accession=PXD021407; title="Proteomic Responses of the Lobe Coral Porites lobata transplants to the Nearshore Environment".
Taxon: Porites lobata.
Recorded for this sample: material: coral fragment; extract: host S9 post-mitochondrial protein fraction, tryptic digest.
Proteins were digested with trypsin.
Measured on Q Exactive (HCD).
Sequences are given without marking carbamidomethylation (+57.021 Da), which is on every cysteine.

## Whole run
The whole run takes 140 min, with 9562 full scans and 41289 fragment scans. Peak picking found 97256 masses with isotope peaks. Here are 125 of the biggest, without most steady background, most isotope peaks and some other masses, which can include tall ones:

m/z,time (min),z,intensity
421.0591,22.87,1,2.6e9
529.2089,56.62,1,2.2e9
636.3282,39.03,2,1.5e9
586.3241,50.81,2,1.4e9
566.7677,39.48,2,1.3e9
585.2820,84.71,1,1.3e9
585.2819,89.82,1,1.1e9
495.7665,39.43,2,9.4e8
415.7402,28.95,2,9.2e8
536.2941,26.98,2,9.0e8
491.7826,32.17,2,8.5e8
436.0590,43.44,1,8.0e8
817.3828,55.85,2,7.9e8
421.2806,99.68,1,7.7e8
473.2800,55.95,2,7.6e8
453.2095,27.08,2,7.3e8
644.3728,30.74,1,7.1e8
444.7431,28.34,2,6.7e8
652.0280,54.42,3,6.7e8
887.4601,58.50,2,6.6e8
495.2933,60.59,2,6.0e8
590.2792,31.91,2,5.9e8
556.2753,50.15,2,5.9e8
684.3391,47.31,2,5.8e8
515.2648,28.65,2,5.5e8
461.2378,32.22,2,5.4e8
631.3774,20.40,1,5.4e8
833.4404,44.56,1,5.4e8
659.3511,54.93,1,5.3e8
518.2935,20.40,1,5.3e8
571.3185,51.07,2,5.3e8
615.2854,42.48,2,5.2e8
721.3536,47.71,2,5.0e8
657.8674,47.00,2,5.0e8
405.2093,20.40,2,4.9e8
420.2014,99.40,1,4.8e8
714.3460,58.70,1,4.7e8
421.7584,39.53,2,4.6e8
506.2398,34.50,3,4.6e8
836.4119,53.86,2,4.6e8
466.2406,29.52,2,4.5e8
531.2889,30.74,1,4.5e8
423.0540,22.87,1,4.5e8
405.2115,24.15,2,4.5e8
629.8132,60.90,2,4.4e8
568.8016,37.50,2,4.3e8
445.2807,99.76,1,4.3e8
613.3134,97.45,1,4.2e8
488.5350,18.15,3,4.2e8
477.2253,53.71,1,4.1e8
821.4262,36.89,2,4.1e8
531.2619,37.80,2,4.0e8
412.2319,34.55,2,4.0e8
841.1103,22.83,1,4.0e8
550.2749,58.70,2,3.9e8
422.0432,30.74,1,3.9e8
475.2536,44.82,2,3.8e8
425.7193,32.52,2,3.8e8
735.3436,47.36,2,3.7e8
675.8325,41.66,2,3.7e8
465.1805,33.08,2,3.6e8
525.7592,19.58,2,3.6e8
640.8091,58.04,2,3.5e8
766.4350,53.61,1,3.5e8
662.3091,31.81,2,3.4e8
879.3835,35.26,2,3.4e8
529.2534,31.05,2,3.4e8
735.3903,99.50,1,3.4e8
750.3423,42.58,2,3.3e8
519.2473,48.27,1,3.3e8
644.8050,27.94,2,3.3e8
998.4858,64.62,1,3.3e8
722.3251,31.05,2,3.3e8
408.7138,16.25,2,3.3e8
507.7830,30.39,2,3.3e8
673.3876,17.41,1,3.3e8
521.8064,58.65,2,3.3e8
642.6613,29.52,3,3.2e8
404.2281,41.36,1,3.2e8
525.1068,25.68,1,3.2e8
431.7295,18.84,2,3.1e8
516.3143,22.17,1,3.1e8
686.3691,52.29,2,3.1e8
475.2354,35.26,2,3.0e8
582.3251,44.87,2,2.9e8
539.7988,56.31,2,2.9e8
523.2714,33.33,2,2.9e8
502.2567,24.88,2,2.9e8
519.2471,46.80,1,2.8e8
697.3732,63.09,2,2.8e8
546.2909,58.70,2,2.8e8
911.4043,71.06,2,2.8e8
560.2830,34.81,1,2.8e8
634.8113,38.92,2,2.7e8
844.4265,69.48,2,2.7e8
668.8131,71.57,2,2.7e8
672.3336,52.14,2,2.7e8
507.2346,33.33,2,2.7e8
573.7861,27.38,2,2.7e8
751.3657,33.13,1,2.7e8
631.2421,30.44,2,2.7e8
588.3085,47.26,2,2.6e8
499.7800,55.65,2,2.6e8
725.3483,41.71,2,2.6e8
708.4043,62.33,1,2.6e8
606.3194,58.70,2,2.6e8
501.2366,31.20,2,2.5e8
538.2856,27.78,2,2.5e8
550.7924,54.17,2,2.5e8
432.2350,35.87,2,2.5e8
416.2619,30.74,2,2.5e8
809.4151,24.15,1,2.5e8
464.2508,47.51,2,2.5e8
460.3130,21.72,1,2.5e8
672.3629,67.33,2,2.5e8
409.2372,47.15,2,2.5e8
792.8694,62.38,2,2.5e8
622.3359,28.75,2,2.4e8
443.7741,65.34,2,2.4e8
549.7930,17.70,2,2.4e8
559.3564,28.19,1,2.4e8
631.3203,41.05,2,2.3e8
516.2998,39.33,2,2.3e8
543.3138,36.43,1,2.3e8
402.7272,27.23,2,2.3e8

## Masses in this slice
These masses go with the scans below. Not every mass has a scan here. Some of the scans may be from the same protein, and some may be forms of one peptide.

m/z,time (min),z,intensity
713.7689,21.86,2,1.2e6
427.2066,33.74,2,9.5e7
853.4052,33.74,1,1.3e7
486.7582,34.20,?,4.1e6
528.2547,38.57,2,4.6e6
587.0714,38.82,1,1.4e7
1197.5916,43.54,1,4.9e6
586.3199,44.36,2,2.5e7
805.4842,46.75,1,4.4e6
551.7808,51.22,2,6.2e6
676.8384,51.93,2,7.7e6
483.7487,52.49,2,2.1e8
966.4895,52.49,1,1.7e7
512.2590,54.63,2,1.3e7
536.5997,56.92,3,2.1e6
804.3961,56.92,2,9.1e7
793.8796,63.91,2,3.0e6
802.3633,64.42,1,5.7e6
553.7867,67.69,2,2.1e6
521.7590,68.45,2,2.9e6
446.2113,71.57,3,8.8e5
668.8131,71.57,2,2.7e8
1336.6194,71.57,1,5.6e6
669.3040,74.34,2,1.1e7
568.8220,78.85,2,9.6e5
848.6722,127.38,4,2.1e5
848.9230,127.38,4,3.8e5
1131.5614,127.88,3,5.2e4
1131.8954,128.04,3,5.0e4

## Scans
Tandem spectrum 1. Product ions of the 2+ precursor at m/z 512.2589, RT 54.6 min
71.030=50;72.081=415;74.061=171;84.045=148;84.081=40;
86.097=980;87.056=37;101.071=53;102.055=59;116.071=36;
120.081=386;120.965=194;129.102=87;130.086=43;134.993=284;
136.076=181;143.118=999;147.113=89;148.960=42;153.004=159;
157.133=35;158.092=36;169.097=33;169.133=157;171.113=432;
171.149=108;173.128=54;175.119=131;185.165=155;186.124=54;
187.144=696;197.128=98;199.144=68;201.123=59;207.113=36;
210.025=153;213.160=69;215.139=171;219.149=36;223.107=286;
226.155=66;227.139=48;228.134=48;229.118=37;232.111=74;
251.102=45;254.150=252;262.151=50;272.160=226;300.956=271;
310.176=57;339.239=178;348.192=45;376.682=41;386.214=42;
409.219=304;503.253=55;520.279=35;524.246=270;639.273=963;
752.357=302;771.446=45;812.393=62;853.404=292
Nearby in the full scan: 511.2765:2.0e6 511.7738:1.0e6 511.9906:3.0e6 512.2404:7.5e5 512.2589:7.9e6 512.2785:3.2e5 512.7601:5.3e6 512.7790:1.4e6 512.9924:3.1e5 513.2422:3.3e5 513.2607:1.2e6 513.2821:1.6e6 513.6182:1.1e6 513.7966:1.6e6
Match: GLTIDDFSR
Estimated confidence: 99%
From: Malate dehydrogenase (PLOB_00045554, A0ABN8N0D7)
Ions assigned: immonium T at 74.06 | immonium L/I at 86.10 | immonium F at 120.08 | a2 at 143.12 | y1-NH3 at 158.09 | b2 at 171.11 | y1 at 175.12 | LT-CO internal at 187.14 | LT-H2O internal at 197.13 | ID-CO internal at 201.12 | LT internal at 215.14 | ID internal at 229.12 | b3-H2O at 254.15 | y2 at 262.15 | b3 at 272.16 | y6²⁺ at 376.68 | y3 at 409.22 | precursor-H2O²⁺ at 503.25 | y4 at 524.25 | y5 at 639.27 | y6 at 752.36 | y7 at 853.40

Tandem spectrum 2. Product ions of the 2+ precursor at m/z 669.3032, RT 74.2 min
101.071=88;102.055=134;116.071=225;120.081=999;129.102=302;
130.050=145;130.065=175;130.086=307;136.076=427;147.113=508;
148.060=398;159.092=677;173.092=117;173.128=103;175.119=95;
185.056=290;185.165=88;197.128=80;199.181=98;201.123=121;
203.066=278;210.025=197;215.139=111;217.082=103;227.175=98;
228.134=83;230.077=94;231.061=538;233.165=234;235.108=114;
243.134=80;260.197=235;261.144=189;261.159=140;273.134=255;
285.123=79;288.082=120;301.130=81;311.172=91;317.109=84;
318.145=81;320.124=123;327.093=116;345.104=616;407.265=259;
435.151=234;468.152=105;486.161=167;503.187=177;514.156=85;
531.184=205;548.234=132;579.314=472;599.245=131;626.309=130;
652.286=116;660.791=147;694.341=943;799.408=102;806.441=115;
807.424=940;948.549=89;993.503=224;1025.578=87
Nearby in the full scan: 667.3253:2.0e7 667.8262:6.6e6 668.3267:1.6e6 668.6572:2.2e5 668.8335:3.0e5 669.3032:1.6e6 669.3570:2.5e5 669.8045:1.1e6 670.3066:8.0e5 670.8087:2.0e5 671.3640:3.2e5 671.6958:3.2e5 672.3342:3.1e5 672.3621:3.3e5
Match: DDNWLN[+0.9840]GDFIK
Estimated confidence: 99%
From: Malate dehydrogenase (PLOB_00045554, A0ABN8N0D7)
Ions assigned: immonium F at 120.08 | y1-H2O at 129.10 | y1-NH3 at 130.09 | y1 at 147.11 | immonium W at 159.09 | a2 at 203.07 | DN internal at 230.08 | b2 at 231.06 | FI-CO internal at 233.17 | y2 at 260.20 | FI internal at 261.16 | NW-CO internal at 273.13 | N[+0.9840]GD internal at 288.08 | NW internal at 301.13 | a3 at 317.11 | GDF internal at 320.12 | b3-H2O at 327.09 | b3 at 345.10 | y3 at 407.27 | N[+0.9840]GDF internal at 435.15 | a4 at 503.19 | b4-NH3 at 514.16 | b4 at 531.18 | y5 at 579.31 | precursor-NH3²⁺ at 660.79 | y6 at 694.34 | y7 at 807.42 | y8 at 993.50

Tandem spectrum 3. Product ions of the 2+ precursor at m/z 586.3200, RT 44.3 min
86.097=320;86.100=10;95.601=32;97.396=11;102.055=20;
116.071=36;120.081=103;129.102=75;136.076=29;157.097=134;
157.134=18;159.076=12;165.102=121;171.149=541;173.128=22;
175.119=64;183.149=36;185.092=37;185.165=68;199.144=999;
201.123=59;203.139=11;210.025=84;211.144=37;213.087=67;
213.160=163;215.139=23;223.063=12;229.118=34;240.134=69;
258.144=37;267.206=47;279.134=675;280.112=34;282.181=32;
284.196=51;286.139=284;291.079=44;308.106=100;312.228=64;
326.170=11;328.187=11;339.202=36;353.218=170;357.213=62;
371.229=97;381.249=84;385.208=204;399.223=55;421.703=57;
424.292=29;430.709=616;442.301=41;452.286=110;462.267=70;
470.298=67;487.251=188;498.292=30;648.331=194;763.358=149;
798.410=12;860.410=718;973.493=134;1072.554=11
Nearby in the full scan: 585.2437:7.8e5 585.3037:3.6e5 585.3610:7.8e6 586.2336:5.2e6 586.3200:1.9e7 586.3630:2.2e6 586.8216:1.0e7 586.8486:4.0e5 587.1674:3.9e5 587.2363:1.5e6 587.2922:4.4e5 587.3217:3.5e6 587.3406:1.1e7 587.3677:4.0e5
Match: VVLPDGESSIR
Estimated confidence: 99%
From: Malate dehydrogenase (PLOB_00045554, A0ABN8N0D7)
Ions assigned: immonium L/I at 86.10 | immonium E at 102.06 | a2 at 171.15 | SI-CO internal at 173.13 | y1 at 175.12 | LP-CO internal at 183.15 | PD-CO internal at 185.09 | VL-CO internal at 185.17 | b2 at 199.14 | SI internal at 201.12 | LP internal at 211.14 | PD internal at 213.09 | VL internal at 213.16 | b3 at 312.23 | LPD internal at 326.17 | y8-H2O²⁺ at 421.70 | y8²⁺ at 430.71 | y4 at 462.27 | y9²⁺ at 487.25 | y6 at 648.33 | y7 at 763.36 | y8 at 860.41 | y9 at 973.49 | y10 at 1072.55

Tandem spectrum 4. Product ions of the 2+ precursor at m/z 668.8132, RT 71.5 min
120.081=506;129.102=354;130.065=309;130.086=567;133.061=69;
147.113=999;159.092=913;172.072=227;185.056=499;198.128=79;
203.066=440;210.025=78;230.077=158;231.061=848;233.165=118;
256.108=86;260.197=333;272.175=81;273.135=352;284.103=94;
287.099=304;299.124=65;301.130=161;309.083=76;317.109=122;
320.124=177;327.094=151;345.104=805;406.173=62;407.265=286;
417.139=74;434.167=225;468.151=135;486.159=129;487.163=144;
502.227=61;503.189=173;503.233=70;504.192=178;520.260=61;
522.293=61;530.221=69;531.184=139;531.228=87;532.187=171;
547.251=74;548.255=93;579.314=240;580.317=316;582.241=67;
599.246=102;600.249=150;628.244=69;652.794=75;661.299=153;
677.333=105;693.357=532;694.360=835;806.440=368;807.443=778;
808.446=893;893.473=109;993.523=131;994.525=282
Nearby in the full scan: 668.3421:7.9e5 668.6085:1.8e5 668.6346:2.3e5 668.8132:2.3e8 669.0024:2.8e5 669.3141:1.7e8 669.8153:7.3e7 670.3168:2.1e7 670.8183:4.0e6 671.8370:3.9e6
Relative to scan 2, this peptide measures about 0.98 Da lighter. Shared peaks include that scan's b2, b3, b4, y1, y2, y3 and y5. Shifted by that mass: scan 2's y6 to 693.36, y7 to 806.44.
Match: DDNWLNGDFIK
Estimated confidence: 99%
From: Malate dehydrogenase (PLOB_00045554, A0ABN8N0D7)
Ions assigned: immonium F at 120.08 | y1-H2O at 129.10 | y1-NH3 at 130.09 | y1 at 147.11 | immonium W at 159.09 | NG internal at 172.07 | a2 at 203.07 | DN internal at 230.08 | b2 at 231.06 | y2 at 260.20 | NW-CO internal at 273.14 | NGD internal at 287.10 | NW internal at 301.13 | a3 at 317.11 | GDF internal at 320.12 | b3-H2O at 327.09 | b3 at 345.10 | y3 at 407.27 | NGDF internal at 434.17 | a4 at 503.19 | y4 at 522.29 | b4 at 531.18 | y5 at 579.31 | y6 at 693.36 | y7 at 806.44

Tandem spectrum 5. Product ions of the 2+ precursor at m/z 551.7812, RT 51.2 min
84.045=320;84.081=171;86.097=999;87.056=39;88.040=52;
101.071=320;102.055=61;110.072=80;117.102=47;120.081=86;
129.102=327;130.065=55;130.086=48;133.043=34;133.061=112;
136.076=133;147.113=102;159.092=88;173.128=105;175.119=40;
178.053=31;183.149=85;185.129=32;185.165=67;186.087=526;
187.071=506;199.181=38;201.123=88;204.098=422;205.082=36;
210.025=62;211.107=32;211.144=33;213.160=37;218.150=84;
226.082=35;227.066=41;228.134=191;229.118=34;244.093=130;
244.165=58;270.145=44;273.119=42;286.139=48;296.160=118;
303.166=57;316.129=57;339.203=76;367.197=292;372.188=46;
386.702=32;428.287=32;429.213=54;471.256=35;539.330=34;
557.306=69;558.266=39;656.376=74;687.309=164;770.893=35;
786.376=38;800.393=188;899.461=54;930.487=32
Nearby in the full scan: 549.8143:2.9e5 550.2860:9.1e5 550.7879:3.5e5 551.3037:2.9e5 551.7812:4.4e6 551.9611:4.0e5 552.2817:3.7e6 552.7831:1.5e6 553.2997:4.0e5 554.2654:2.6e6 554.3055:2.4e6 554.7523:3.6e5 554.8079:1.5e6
Match: DQKWEIVQG
Estimated confidence: 99%
From: Malate dehydrogenase (PLOB_00045554, A0ABN8N0D7)
Ions assigned: immonium E-H2O at 84.05 | immonium K-NH3 at 84.08 | immonium L/I at 86.10 | a1 at 88.04 | immonium Q at 101.07 | immonium E at 102.06 | immonium W at 159.09 | y2-H2O at 186.09 | y2-NH3 at 187.07 | y2 at 204.10 | b2-H2O at 226.08 | b2-NH3 at 227.07 | b2 at 244.09 | y3-NH3 at 286.14 | y3 at 303.17 | b3 at 372.19 | WEI internal at 429.21 | KWEI internal at 557.31 | b4 at 558.27 | b5 at 687.31 | b6 at 800.39 | b7 at 899.46

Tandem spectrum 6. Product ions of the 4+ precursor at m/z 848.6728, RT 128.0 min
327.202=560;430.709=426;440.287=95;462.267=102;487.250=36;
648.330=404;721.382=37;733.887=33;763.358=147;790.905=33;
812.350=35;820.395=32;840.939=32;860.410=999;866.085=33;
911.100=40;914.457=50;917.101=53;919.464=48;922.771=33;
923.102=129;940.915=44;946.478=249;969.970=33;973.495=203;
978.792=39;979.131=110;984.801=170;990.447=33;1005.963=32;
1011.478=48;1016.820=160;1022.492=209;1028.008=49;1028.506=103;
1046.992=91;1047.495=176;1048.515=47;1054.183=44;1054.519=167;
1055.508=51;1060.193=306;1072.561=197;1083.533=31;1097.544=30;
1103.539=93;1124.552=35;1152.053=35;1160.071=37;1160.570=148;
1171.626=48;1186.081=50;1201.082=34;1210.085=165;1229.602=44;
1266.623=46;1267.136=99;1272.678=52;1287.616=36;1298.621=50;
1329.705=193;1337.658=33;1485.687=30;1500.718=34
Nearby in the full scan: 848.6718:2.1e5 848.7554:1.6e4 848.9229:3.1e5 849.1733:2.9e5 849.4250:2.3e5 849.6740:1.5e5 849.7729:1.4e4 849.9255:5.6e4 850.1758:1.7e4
Compared with scan 3, this peptide measures about 2220.04 Da heavier. The peaks in common include scan 3's y4, y6, y7, y8, y8²⁺, y9, y9²⁺ and y10.
Match: NVIIWGNHSSTQYPDVNHGTVVLPDGESSIR
Estimated confidence: 99%
From: Malate dehydrogenase (PLOB_00045554, A0ABN8N0D7)
Ions assigned: b3 at 327.20 | y8²⁺ at 430.71 | b4 at 440.29 | y4 at 462.27 | y9²⁺ at 487.25 | y6 at 648.33 | y14²⁺ at 733.89 | y7 at 763.36 | y15²⁺ at 790.91 | y8 at 860.41 | y26³⁺ at 922.77 | y18²⁺ at 946.48 | y9 at 973.50 | y27³⁺ at 984.80 | y28³⁺ at 1022.49 | y19²⁺ at 1028.01 | y19²⁺ 13C at 1028.51 | y29³⁺ at 1060.19 | y10 at 1072.56 | y20-NH3²⁺ at 1083.53 | b21-NH3²⁺ at 1152.05 | y11 at 1171.63 | y22²⁺ at 1186.08 | b22-H2O²⁺ at 1201.08 | b22²⁺ at 1210.09 | y23²⁺ at 1229.60 | b23²⁺ at 1266.62 | y12 at 1272.68 | y13 at 1329.71 | b12 at 1337.66 | b13 at 1500.72

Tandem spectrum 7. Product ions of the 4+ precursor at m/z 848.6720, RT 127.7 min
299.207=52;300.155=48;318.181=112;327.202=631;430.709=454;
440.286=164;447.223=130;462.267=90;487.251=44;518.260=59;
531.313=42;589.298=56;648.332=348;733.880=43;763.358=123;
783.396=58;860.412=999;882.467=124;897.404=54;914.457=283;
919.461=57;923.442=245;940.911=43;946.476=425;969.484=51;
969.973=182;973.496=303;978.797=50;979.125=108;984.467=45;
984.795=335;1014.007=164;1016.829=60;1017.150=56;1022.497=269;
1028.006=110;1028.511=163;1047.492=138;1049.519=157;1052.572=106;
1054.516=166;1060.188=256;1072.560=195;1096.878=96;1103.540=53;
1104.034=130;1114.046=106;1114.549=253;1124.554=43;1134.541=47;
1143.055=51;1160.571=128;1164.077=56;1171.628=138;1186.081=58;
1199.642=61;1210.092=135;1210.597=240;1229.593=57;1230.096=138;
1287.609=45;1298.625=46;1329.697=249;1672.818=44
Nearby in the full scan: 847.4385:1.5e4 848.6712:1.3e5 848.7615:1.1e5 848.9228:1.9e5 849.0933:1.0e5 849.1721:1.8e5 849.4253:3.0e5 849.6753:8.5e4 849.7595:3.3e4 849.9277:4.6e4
Same precursor as scan 6 and at about the same time. Shared peaks include scan 6's y14²⁺, y18²⁺, y19²⁺, y22²⁺, y23²⁺, y27³⁺, y28³⁺ and y29³⁺.
Match: NVIIWGNHSSTQYPDVNHGTVVLPDGESSIR
Estimated confidence: 99%
From: Malate dehydrogenase (PLOB_00045554, A0ABN8N0D7)
Ions assigned: a3 at 299.21 | b3 at 327.20 | y8²⁺ at 430.71 | b4 at 440.29 | y4 at 462.27 | y9²⁺ at 487.25 | y6 at 648.33 | y14²⁺ at 733.88 | y7 at 763.36 | y8 at 860.41 | y18²⁺ at 946.48 | y9 at 973.50 | y27³⁺ at 984.80 | y28³⁺ at 1022.50 | y19²⁺ at 1028.01 | y19²⁺ 13C at 1028.51 | y29³⁺ at 1060.19 | y10 at 1072.56 | b21²⁺ at 1160.57 | y11 at 1171.63 | y22²⁺ at 1186.08 | b22²⁺ at 1210.09 | b22²⁺ 13C at 1210.60 | y23²⁺ at 1229.59 | y23²⁺ 13C at 1230.10 | y13 at 1329.70

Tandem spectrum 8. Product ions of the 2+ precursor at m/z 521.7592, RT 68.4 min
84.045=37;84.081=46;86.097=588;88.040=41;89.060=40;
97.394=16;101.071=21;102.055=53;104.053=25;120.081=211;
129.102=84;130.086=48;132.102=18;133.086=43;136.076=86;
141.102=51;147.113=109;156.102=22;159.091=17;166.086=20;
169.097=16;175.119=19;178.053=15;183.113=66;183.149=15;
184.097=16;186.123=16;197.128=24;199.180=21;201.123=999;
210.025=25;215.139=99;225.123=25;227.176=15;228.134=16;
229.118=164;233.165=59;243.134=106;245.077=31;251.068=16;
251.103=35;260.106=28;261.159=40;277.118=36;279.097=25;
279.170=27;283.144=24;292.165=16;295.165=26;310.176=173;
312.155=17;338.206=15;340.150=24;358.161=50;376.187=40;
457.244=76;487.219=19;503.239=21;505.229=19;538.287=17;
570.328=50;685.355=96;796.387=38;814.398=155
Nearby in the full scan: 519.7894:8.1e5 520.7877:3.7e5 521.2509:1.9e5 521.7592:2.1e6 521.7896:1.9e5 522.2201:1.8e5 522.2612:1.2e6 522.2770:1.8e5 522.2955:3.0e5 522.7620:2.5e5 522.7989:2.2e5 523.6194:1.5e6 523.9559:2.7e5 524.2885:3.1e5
Match: DLEDIFYK
Estimated confidence: 99%
From: RRM domain-containing protein (PLOB_00011396, A0ABN8NHG3)
Ions assigned: immonium E-H2O at 84.05 | immonium K-NH3 at 84.08 | immonium L/I at 86.10 | a1 at 88.04 | immonium E at 102.06 | immonium F at 120.08 | y1-H2O at 129.10 | y1-NH3 at 130.09 | immonium Y at 136.08 | y1 at 147.11 | a2 at 201.12 | LE-CO internal at 215.14 | LE-H2O internal at 225.12 | b2 at 229.12 | IF-CO internal at 233.17 | LE internal at 243.13 | ED internal at 245.08 | IF internal at 261.16 | y2-H2O at 292.17 | y2 at 310.18 | b3-H2O at 340.15 | b3 at 358.16 | DIF internal at 376.19 | y3 at 457.24 | EDIF internal at 505.23 | y4 at 570.33 | y5 at 685.36 | y6-H2O at 796.39 | y6 at 814.40

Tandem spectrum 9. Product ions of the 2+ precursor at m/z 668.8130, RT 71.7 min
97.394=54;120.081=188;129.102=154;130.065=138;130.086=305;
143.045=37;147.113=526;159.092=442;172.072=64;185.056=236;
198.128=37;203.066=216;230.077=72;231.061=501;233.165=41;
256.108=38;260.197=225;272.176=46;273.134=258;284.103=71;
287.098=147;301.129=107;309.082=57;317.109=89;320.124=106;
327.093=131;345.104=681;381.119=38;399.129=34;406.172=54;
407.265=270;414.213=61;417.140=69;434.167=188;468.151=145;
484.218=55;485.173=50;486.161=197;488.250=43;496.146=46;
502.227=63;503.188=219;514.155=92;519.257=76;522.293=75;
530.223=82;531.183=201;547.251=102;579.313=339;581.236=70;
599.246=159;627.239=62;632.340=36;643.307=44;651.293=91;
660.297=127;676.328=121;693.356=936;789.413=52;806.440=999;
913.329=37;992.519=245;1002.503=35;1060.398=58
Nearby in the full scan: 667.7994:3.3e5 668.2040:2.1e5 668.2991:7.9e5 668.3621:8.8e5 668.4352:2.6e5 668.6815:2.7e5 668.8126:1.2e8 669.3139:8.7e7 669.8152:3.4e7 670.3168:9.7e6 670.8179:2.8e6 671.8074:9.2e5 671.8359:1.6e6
The same precursor as scan 4 and at about the same time. Shared peaks include that scan's b4, y1, y2, y3, y4, y5, y6 and y7.
Match: DDNWLNGDFIK
Estimated confidence: 99%
From: Malate dehydrogenase (PLOB_00045554, A0ABN8N0D7)
Ions assigned: immonium F at 120.08 | y1-H2O at 129.10 | y1-NH3 at 130.09 | y1 at 147.11 | immonium W at 159.09 | NG internal at 172.07 | a2 at 203.07 | DN internal at 230.08 | b2 at 231.06 | y2 at 260.20 | NW-CO internal at 273.13 | NGD internal at 287.10 | NW internal at 301.13 | a3 at 317.11 | GDF internal at 320.12 | b3-H2O at 327.09 | b3 at 345.10 | y3 at 407.27 | NWL internal at 414.21 | NGDF internal at 434.17 | y8-NH3²⁺ at 488.25 | a4 at 503.19 | b4-NH3 at 514.16 | y4 at 522.29 | b4 at 531.18 | y5 at 579.31 | b5-NH3 at 627.24 | precursor-NH3²⁺ at 660.30 | y6-NH3 at 676.33 | y6 at 693.36 | y7-NH3 at 789.41 | y7 at 806.44 | b8-NH3 at 913.33 | y8 at 992.52 | b9-NH3 at 1060.40

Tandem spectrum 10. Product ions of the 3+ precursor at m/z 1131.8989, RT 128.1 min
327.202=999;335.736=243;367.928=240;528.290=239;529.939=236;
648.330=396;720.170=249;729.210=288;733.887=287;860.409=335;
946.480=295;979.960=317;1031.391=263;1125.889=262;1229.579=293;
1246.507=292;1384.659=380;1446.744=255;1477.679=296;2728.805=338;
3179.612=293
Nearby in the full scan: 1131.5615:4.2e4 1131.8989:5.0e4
Match: NVIIWGNHSSTQYPDVNHGTVVLPDGESSIR via the M+2 peak
Estimated confidence: 60%
From: Malate dehydrogenase (PLOB_00045554, A0ABN8N0D7), if the peptide is right
Ions assigned: b3 at 327.20 | y6 at 648.33 | y14²⁺ at 733.89 | y8 at 860.41 | y18²⁺ at 946.48

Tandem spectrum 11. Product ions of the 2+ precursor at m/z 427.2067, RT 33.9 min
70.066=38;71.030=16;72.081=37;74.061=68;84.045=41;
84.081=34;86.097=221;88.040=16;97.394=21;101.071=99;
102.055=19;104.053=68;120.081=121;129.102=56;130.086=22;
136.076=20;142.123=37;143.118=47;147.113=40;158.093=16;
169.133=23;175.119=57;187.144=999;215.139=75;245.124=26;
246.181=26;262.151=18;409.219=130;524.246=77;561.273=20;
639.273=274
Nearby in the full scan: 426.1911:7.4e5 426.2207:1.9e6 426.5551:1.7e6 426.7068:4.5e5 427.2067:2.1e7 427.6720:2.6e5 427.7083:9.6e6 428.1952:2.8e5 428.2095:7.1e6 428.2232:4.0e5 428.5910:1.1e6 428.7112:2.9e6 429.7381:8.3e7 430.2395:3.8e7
Against scan 1, the neutral mass is about 170.10 Da lighter. The peaks in common include scan 1's y1, y2, y3, y4 and y5.
Match: TIDDFSR
Estimated confidence: 99%
From: Malate dehydrogenase (PLOB_00045554, A0ABN8N0D7)
Ions assigned: a1 at 74.06 | immonium L/I at 86.10 | immonium D at 88.04 | immonium F at 120.08 | y1-NH3 at 158.09 | y1 at 175.12 | a2 at 187.14 | b2 at 215.14 | y2-NH3 at 245.12 | y2 at 262.15 | y3 at 409.22 | y4 at 524.25 | y5 at 639.27

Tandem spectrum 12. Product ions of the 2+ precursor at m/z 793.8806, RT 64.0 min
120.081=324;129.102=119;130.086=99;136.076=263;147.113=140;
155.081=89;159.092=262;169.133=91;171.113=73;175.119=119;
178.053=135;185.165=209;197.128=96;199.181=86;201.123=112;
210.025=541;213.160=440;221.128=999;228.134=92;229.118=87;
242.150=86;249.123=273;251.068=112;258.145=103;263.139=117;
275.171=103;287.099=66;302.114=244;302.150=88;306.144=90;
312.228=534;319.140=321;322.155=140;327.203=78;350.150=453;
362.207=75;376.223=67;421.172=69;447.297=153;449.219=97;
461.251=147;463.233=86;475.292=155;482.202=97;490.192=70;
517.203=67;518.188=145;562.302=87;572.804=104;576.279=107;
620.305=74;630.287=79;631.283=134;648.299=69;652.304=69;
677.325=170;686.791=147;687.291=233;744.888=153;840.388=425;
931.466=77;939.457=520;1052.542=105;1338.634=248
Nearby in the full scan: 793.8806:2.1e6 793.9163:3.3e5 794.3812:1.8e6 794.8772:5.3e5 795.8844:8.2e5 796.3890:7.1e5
Match: TFGDNIVYTDWQK
Estimated confidence: 99%
From: Creatinase (PLOB_00009375, A0ABN8QR60)
Ions assigned: immonium F at 120.08 | y1-H2O at 129.10 | y1-NH3 at 130.09 | immonium Y at 136.08 | y1 at 147.11 | immonium W at 159.09 | IV-CO internal at 185.17 | IV internal at 213.16 | a2 at 221.13 | NI internal at 228.13 | b2 at 249.12 | y2-NH3 at 258.15 | VY internal at 263.14 | y2 at 275.17 | GDN internal at 287.10 | DW internal at 302.11 | b3 at 306.14 | NIV internal at 327.20 | IVY internal at 376.22 | b4 at 421.17 | y3 at 461.25 | b5-H2O at 517.20 | b5-NH3 at 518.19 | y4 at 576.28 | a6 at 620.31 | b6-H2O at 630.29 | b6 at 648.30 | y5 at 677.33 | y6 at 840.39 | y7 at 939.46 | y8 at 1052.54 | y11 at 1338.63

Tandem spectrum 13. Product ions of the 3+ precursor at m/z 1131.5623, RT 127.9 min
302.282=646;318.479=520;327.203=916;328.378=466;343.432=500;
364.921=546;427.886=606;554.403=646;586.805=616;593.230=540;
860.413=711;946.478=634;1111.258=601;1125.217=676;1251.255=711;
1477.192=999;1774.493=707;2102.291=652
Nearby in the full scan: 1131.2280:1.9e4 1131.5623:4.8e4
Match: NVIIWGNHSSTQYPDVNHGTVVLPDGESSIR via the M+1 peak
Estimated confidence: 45%
Also possible: NVIIWGN[+0.9840]HSSTQYPDVNHGTVVLPDGESSIR (prob. 10%)
Deamidation and a 13C precursor both add about 1 Da.
From: Malate dehydrogenase (PLOB_00045554, A0ABN8N0D7), if the peptide is right
Ions assigned under the best match: b3 at 327.20 | y8 at 860.41 | y18²⁺ at 946.48 | precursor-H2O³⁺ at 1125.22

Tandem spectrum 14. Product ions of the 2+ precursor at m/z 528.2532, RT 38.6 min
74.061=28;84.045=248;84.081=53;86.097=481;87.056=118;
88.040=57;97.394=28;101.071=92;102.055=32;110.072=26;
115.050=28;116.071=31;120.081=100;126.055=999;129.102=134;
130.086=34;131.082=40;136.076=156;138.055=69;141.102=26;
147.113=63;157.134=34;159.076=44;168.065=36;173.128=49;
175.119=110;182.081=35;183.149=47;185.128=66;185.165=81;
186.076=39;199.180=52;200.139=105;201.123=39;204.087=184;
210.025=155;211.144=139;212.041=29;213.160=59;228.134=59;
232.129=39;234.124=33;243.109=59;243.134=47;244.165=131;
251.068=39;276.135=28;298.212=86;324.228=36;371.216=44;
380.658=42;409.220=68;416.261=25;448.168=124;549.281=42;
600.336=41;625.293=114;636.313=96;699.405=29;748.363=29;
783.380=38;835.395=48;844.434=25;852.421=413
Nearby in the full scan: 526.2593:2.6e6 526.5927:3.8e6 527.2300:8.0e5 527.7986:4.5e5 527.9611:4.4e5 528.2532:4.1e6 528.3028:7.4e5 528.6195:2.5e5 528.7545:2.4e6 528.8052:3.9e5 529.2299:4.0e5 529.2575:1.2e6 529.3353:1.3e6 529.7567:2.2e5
Match: ASNFSCLTR
Estimated confidence: 65%
From: Malate dehydrogenase (PLOB_00045554, A0ABN8N0D7), if the peptide is right
Ions assigned: immonium T at 74.06 | immonium L/I at 86.10 | immonium N at 87.06 | immonium F at 120.08 | a2 at 131.08 | b2 at 159.08 | y1 at 175.12 | y4 at 549.28 | y5 at 636.31 | y6 at 783.38

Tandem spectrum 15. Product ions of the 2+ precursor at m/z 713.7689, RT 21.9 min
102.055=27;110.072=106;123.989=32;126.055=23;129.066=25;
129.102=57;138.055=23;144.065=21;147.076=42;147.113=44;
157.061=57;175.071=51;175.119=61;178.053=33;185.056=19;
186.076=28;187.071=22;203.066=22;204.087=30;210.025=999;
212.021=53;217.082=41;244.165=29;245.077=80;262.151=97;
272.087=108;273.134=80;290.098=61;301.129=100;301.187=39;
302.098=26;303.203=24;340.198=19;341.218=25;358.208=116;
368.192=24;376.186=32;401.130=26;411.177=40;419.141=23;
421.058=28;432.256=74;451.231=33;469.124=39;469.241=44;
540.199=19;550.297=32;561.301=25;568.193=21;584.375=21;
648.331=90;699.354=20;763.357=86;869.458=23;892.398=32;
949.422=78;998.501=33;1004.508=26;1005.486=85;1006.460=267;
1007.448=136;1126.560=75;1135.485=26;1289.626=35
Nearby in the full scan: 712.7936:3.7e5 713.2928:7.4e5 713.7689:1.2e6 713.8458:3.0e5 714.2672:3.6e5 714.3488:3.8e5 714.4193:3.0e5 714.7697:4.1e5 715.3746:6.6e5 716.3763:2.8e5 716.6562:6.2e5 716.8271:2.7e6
Match: no reliable match
Seems to contain ions of: SSDEGGEDSEGISR, 2+, precursor 712.79. Ions: b2 at 175.07 | y1 at 175.12 | y2 at 262.15 | b3 at 290.10 | b4 at 419.14 | y4 at 432.26 | y5 at 561.30 | y6 at 648.33 | y7 at 763.36 | y8 at 892.40 | y9 at 949.42 | y11 at 1135.49

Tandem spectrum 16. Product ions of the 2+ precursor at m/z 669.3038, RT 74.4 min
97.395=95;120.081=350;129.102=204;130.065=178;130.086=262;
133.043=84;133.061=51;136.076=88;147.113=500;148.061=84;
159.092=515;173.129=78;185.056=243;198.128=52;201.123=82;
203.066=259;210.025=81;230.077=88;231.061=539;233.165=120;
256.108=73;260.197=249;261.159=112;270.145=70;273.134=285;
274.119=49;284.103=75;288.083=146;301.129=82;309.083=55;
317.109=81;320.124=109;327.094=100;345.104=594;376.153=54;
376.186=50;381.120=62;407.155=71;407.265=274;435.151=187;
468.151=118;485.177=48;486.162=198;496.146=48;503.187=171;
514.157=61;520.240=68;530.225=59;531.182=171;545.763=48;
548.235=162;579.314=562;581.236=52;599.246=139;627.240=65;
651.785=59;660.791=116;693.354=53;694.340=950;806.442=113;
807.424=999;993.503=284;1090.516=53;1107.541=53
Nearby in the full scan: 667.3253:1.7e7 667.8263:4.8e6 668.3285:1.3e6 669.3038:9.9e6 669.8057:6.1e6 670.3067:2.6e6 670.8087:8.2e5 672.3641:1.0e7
The same precursor as scan 2 and at about the same time. Shared peaks include scan 2's b4, y1, y2, y3, y5, y6, y7 and y8.
Match: DDNWLN[+0.9840]GDFIK
Estimated confidence: 99%
From: Malate dehydrogenase (PLOB_00045554, A0ABN8N0D7)
Ions assigned: immonium F at 120.08 | y1-H2O at 129.10 | y1-NH3 at 130.09 | y1 at 147.11 | immonium W at 159.09 | a2 at 203.07 | DN internal at 230.08 | b2 at 231.06 | FI-CO internal at 233.17 | y2 at 260.20 | FI internal at 261.16 | NW-CO internal at 273.13 | N[+0.9840]GD internal at 288.08 | NW internal at 301.13 | a3 at 317.11 | GDF internal at 320.12 | b3-H2O at 327.09 | b3 at 345.10 | DFI internal at 376.19 | y3 at 407.27 | N[+0.9840]GDF internal at 435.15 | a4 at 503.19 | b4-NH3 at 514.16 | b4 at 531.18 | y9-NH3²⁺ at 545.76 | y5 at 579.31 | b5-NH3 at 627.24 | precursor-NH3²⁺ at 660.79 | y6 at 694.34 | y7 at 807.42 | y8 at 993.50 | y9-NH3 at 1090.52 | y9 at 1107.54

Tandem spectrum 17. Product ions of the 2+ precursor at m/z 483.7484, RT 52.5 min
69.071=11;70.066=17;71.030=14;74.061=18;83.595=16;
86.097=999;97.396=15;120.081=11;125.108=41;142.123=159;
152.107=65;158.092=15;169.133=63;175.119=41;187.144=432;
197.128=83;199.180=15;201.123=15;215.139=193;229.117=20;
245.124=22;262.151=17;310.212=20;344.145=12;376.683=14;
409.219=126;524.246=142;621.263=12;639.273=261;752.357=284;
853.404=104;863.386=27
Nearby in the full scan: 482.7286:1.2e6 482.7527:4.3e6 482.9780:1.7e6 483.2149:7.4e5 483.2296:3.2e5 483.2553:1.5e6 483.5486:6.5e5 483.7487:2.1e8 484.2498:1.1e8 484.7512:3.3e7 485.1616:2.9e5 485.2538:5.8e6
Relative to scan 1, this peptide measures about 57.02 Da lighter. Shared peaks include scan 1's y1, y2, y3, y4, y5, y6, y6²⁺ and y7. Shifted by that mass: that scan's b3 to 215.14 (b2 here).
Match: LTIDDFSR
Estimated confidence: 99%
From: Malate dehydrogenase (PLOB_00045554, A0ABN8N0D7)
Ions assigned: immonium T at 74.06 | immonium L/I at 86.10 | immonium F at 120.08 | y1-NH3 at 158.09 | y1 at 175.12 | a2 at 187.14 | b2-H2O at 197.13 | ID-CO internal at 201.12 | b2 at 215.14 | ID internal at 229.12 | y2-NH3 at 245.12 | y2 at 262.15 | b3-H2O at 310.21 | IDD internal at 344.15 | y6²⁺ at 376.68 | y3 at 409.22 | y4 at 524.25 | y5-H2O at 621.26 | y5 at 639.27 | y6 at 752.36 | y7 at 853.40

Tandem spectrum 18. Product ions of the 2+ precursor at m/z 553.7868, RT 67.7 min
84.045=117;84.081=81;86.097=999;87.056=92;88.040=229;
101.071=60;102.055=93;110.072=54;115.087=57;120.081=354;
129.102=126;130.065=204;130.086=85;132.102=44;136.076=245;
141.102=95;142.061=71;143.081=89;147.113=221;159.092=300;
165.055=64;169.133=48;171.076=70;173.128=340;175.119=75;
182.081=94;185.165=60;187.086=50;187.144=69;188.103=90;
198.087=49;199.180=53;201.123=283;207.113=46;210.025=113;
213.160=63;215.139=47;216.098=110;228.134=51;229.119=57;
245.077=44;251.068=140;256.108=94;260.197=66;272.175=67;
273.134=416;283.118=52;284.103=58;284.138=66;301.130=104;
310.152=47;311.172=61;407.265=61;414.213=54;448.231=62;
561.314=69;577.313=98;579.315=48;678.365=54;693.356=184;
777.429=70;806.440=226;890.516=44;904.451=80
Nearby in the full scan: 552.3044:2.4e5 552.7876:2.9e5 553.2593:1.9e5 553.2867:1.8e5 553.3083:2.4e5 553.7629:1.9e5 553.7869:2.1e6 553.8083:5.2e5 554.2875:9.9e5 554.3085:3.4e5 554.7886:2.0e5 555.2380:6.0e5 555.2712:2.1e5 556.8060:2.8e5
Compared with scan 9, the neutral mass is about 230.05 Da lighter. The peaks in common include that scan's y1, y2, y3, y5, y6 and y7. Moved by the same mass: scan 9's b4 to 301.13 (b2 here).
Match: NWLNGDFIK
Estimated confidence: 99%
From: Malate dehydrogenase (PLOB_00045554, A0ABN8N0D7)
Ions assigned: immonium K-NH3 at 84.08 | immonium L/I at 86.10 | a1 at 87.06 | immonium D at 88.04 | immonium F at 120.08 | y1-H2O at 129.10 | y1-NH3 at 130.09 | y1 at 147.11 | immonium W at 159.09 | LN internal at 228.13 | y2 at 260.20 | a2 at 273.13 | b2-H2O at 283.12 | b2-NH3 at 284.10 | b2 at 301.13 | y3 at 407.27 | b3 at 414.21 | y5 at 579.32 | y6 at 693.36 | y7 at 806.44

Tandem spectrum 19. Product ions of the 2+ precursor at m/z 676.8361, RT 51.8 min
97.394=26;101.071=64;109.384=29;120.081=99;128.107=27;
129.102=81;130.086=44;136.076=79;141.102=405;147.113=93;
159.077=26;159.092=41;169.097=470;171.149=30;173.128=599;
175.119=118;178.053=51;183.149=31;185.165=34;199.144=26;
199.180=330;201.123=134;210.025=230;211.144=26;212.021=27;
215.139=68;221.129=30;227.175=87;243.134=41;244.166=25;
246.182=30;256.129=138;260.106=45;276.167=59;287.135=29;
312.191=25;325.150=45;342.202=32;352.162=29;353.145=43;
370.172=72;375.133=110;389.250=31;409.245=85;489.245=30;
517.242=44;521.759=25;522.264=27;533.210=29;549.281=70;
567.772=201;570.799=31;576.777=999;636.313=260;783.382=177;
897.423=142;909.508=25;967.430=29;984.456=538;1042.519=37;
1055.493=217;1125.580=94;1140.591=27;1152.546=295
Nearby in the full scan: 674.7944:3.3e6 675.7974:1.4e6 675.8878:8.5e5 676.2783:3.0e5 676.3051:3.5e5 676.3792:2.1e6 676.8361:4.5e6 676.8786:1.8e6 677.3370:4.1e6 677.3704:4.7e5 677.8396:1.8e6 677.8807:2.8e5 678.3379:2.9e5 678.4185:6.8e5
Match: SIPASNFSCLTR
Estimated confidence: 99%
From: Malate dehydrogenase (PLOB_00045554, A0ABN8N0D7)
Ions assigned: immonium F at 120.08 | PA-CO internal at 141.10 | AS internal at 159.08 | PA internal at 169.10 | a2 at 173.13 | y1 at 175.12 | IP-CO internal at 183.15 | b2 at 201.12 | IP internal at 211.14 | LT internal at 215.14 | PAS internal at 256.13 | y2 at 276.17 | PASN internal at 370.17 | y3 at 389.25 | PASNF internal at 517.24 | y4 at 549.28 | y10-H2O²⁺ at 567.77 | y10²⁺ at 576.78 | y5 at 636.31 | y6 at 783.38 | y7 at 897.42 | y8-NH3 at 967.43 | y8 at 984.46 | y9 at 1055.49 | y10 at 1152.55

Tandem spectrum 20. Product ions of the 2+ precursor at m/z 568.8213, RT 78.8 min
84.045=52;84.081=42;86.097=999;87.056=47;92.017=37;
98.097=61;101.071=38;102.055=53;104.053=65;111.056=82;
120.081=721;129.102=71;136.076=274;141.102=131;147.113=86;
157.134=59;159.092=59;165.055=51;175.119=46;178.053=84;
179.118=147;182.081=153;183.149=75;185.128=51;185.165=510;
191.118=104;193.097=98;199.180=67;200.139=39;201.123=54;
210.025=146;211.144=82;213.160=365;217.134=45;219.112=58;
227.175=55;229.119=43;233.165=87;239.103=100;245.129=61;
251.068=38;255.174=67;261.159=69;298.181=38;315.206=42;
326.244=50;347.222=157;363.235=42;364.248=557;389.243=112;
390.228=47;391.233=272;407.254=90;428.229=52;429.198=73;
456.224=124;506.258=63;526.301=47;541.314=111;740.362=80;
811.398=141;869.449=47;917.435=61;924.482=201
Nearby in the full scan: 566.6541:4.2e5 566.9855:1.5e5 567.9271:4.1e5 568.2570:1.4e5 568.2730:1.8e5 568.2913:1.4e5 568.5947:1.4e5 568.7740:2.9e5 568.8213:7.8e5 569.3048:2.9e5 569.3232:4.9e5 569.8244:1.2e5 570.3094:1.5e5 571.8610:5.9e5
Match: VLLASFDPFK
Estimated confidence: 99%
From: GP-PDE domain-containing protein (PLOB_00042705, A0ABN8MZP5)
Ions assigned: immonium K-NH3 at 84.08 | immonium L/I at 86.10 | immonium F at 120.08 | y1-H2O at 129.10 | y1 at 147.11 | LA-CO internal at 157.13 | LA internal at 185.13 | a2 at 185.17 | LL-CO internal at 199.18 | b2 at 213.16 | PF-CO internal at 217.13 | LL internal at 227.18 | PF internal at 245.13 | b3 at 326.24 | y3 at 391.23 | y4 at 506.26 | y6 at 740.36 | y7 at 811.40 | y8 at 924.48

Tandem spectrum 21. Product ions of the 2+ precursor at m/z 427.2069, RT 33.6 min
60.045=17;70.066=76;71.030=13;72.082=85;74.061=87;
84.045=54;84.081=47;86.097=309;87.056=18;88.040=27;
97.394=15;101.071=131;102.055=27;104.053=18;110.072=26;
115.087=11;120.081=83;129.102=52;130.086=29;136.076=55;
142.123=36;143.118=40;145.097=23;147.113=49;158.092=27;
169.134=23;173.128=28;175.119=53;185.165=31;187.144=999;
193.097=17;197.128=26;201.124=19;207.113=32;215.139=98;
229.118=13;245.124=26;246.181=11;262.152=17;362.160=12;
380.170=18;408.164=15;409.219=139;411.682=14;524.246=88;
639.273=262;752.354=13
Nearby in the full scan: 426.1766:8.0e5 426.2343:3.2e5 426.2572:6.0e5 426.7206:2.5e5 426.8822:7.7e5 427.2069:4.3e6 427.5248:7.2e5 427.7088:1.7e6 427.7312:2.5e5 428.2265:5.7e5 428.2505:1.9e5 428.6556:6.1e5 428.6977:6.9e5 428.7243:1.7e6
Same precursor as scan 11 and at about the same time. The peaks in common include that scan's b2, y1, y2, y3, y4 and y5.
Match: TIDDFSR
Estimated confidence: 99%
From: Malate dehydrogenase (PLOB_00045554, A0ABN8N0D7)
Ions assigned: immonium S at 60.05 | a1 at 74.06 | immonium L/I at 86.10 | immonium D at 88.04 | immonium F at 120.08 | y1-NH3 at 158.09 | y1 at 175.12 | a2 at 187.14 | b2-H2O at 197.13 | ID-CO internal at 201.12 | b2 at 215.14 | ID internal at 229.12 | y2-NH3 at 245.12 | y2 at 262.15 | y3 at 409.22 | y4 at 524.25 | y5 at 639.27 | y6 at 752.35

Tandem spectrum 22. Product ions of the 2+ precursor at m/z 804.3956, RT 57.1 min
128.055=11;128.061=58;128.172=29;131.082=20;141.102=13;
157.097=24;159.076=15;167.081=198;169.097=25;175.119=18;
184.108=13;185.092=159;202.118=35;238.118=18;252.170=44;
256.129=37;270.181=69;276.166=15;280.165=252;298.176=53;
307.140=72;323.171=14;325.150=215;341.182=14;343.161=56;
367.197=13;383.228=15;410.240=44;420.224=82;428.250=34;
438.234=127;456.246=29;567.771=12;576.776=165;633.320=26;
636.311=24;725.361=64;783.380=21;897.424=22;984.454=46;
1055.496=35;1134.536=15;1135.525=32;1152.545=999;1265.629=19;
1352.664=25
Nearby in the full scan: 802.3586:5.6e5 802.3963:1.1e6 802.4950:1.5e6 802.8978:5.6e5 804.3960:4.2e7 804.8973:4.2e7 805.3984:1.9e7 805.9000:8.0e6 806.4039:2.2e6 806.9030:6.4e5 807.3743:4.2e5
Against scan 19, the neutral mass is about 255.12 Da heavier. Shared peaks include that scan's y2, y5, y6, y7, y8, y9, y10 and y10²⁺. Shifted by that mass: scan 19's b2 to 456.25 (b5 here).
Match: SAPSIPASNFSCLTR
Estimated confidence: 99%
From: Malate dehydrogenase (PLOB_00045554, A0ABN8N0D7)
Ions assigned: a2 at 131.08 | AP-CO internal at 141.10 | PS-CO internal at 157.10 | b2 at 159.08 | PS-H2O internal at 167.08 | AP internal at 169.10 | y1 at 175.12 | PS internal at 185.09 | b3-H2O at 238.12 | b3 at 256.13 | y2 at 276.17 | PSI-H2O internal at 280.17 | PSI internal at 298.18 | b4-H2O at 325.15 | b4 at 343.16 | a5 at 428.25 | b5-H2O at 438.23 | b5 at 456.25 | y10-H2O²⁺ at 567.77 | y10²⁺ at 576.78 | y11²⁺ at 633.32 | y5 at 636.31 | y13²⁺ at 725.36 | y6 at 783.38 | y7 at 897.42 | y8 at 984.45 | y9 at 1055.50 | y10-H2O at 1134.54 | y10-NH3 at 1135.53 | y10 at 1152.55 | y11 at 1265.63 | y12 at 1352.66

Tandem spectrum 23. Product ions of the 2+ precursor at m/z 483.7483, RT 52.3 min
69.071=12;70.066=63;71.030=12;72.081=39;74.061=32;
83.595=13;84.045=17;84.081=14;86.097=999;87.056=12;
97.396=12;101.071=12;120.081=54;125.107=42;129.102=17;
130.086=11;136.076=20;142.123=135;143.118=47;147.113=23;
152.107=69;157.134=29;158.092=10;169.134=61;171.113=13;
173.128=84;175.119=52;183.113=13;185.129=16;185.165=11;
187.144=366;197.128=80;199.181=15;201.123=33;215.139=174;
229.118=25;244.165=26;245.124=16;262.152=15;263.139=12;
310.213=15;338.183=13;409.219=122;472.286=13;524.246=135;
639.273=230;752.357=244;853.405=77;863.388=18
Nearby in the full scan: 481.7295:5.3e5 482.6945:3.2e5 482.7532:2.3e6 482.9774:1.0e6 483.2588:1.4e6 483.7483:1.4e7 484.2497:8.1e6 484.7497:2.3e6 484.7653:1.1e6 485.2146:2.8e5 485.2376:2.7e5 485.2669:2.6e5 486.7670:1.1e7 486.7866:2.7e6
The same precursor as scan 17 and at about the same time. Shared peaks include that scan's b2, y1, y2, y3, y4, y5, y6 and y7.
Match: LTIDDFSR
Estimated confidence: 99%
From: Malate dehydrogenase (PLOB_00045554, A0ABN8N0D7)
Ions assigned: immonium T at 74.06 | immonium L/I at 86.10 | immonium F at 120.08 | y1-NH3 at 158.09 | y1 at 175.12 | a2 at 187.14 | b2-H2O at 197.13 | ID-CO internal at 201.12 | b2 at 215.14 | ID internal at 229.12 | y2-NH3 at 245.12 | y2 at 262.15 | b3-H2O at 310.21 | y3 at 409.22 | y4 at 524.25 | y5 at 639.27 | y6 at 752.36 | y7 at 853.41

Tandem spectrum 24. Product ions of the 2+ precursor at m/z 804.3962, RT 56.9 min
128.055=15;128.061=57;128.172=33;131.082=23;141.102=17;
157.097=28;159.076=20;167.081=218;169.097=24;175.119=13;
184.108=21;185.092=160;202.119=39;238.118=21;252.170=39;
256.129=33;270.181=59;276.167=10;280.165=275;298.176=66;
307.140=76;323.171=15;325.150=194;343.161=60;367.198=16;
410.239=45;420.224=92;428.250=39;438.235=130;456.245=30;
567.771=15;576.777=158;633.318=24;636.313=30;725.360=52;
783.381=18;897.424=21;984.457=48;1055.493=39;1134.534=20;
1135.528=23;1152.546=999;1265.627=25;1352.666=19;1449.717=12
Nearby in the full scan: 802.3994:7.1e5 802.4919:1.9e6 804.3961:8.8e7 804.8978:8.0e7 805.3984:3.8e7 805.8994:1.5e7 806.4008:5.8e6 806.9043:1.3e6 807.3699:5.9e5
The same precursor as scan 22 and at about the same time. Shared peaks include scan 22's y8, y9, y10, y10²⁺, y11, y11²⁺, y12 and y13²⁺.
Match: SAPSIPASNFSCLTR
Estimated confidence: 99%
From: Malate dehydrogenase (PLOB_00045554, A0ABN8N0D7)
Ions assigned: a2 at 131.08 | AP-CO internal at 141.10 | PS-CO internal at 157.10 | b2 at 159.08 | PS-H2O internal at 167.08 | AP internal at 169.10 | y1 at 175.12 | PS internal at 185.09 | b3-H2O at 238.12 | b3 at 256.13 | y2 at 276.17 | PSI-H2O internal at 280.17 | PSI internal at 298.18 | b4-H2O at 325.15 | b4 at 343.16 | a5 at 428.25 | b5-H2O at 438.24 | b5 at 456.25 | y10-H2O²⁺ at 567.77 | y10²⁺ at 576.78 | y11²⁺ at 633.32 | y5 at 636.31 | y13²⁺ at 725.36 | y6 at 783.38 | y7 at 897.42 | y8 at 984.46 | y9 at 1055.49 | y10-H2O at 1134.53 | y10-NH3 at 1135.53 | y10 at 1152.55 | y11 at 1265.63 | y12 at 1352.67 | y13 at 1449.72

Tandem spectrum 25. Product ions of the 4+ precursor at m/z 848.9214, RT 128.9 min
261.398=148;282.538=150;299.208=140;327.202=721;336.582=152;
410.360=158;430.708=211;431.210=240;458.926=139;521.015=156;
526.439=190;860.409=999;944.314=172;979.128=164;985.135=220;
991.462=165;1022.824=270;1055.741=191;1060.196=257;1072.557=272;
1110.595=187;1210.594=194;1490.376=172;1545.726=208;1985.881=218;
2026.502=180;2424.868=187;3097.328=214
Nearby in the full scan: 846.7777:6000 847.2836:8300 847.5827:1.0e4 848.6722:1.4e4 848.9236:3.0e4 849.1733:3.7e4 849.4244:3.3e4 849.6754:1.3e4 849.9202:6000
Match: NVIIWGNHSSTQYPDVNHGTVVLPDGESSIR via the M+1 peak
Estimated confidence: 25%
Also possible: NVIIWGNHSSTQYPDVN[+0.9840]HGTVVLPDGESSIR (prob. 15%); NVIIWGNHSSTQ[+0.9840]YPDVNHGTVVLPDGESSIR (prob. 5%); NVIIWGN[+0.9840]HSSTQYPDVNHGTVVLPDGESSIR (prob. 5%)
From: Malate dehydrogenase (PLOB_00045554, A0ABN8N0D7), if the peptide is right
Ions assigned under the best match: a3 at 299.21 | b3 at 327.20 | y8²⁺ at 430.71 | y8²⁺ 13C at 431.21 | y8 at 860.41 | y29³⁺ at 1060.20 | y10 at 1072.56

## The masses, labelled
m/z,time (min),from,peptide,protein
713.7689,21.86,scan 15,unassigned,-
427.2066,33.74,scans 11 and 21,TIDDFSR,Malate dehydrogenase (A0ABN8N0D7)
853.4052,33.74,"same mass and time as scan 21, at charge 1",TIDDFSR,Malate dehydrogenase (A0ABN8N0D7)
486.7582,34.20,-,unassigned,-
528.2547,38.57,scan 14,ASNFSCLTR (uncertain),"Malate dehydrogenase (A0ABN8N0D7), if the peptide is right"
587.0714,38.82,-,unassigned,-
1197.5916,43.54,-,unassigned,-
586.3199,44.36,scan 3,VVLPDGESSIR,Malate dehydrogenase (A0ABN8N0D7)
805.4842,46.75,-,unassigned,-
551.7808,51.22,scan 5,DQKWEIVQG,Malate dehydrogenase (A0ABN8N0D7)
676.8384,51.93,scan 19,SIPASNFSCLTR,Malate dehydrogenase (A0ABN8N0D7)
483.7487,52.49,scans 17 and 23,LTIDDFSR,Malate dehydrogenase (A0ABN8N0D7)
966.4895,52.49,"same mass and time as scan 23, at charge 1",LTIDDFSR,Malate dehydrogenase (A0ABN8N0D7)
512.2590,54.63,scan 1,GLTIDDFSR,Malate dehydrogenase (A0ABN8N0D7)
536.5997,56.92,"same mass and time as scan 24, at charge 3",SAPSIPASNFSCLTR,Malate dehydrogenase (A0ABN8N0D7)
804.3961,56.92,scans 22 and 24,SAPSIPASNFSCLTR,Malate dehydrogenase (A0ABN8N0D7)
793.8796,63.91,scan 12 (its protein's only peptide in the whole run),TFGDNIVYTDWQK,Creatinase (A0ABN8QR60) (rests on one peptide)
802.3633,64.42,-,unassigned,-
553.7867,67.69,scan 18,NWLNGDFIK,Malate dehydrogenase (A0ABN8N0D7)
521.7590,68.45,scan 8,DLEDIFYK,RRM domain-containing protein (A0ABN8NHG3)
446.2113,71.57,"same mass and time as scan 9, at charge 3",DDNWLNGDFIK,Malate dehydrogenase (A0ABN8N0D7)
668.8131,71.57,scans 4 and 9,DDNWLNGDFIK,Malate dehydrogenase (A0ABN8N0D7)
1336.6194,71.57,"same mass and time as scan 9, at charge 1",DDNWLNGDFIK,Malate dehydrogenase (A0ABN8N0D7)
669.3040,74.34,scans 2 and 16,DDNWLN[+0.9840]GDFIK,Malate dehydrogenase (A0ABN8N0D7)
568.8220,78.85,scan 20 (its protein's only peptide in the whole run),VLLASFDPFK,GP-PDE domain-containing protein (A0ABN8MZP5) (rests on one peptide)
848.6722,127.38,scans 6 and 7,NVIIWGNHSSTQYPDVNHGTVVLPDGESSIR,Malate dehydrogenase (A0ABN8N0D7)
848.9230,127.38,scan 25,NVIIWGNHSSTQYPDVNHGTVVLPDGESSIR via the M+1 peak (only a guess),"Malate dehydrogenase (A0ABN8N0D7), if the peptide is right"
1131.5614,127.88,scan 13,NVIIWGNHSSTQYPDVNHGTVVLPDGESSIR via the M+1 peak (only a guess),"Malate dehydrogenase (A0ABN8N0D7), if the peptide is right"
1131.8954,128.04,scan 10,NVIIWGNHSSTQYPDVNHGTVVLPDGESSIR via the M+2 peak (uncertain),"Malate dehydrogenase (A0ABN8N0D7), if the peptide is right"

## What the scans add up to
- Scans 1, 2, 3, 4, 5, 6, 7, 9, 11, 16, 17, 18, 19, 21, 22, 23 and 24: 10 peptides of Malate dehydrogenase (PLOB_00045554, A0ABN8N0D7). These scans cover residues 98-112, 135-165, 170-180 and 262-278 of its 301 residues. Scans 10, 13, 14 and 25 may belong here too.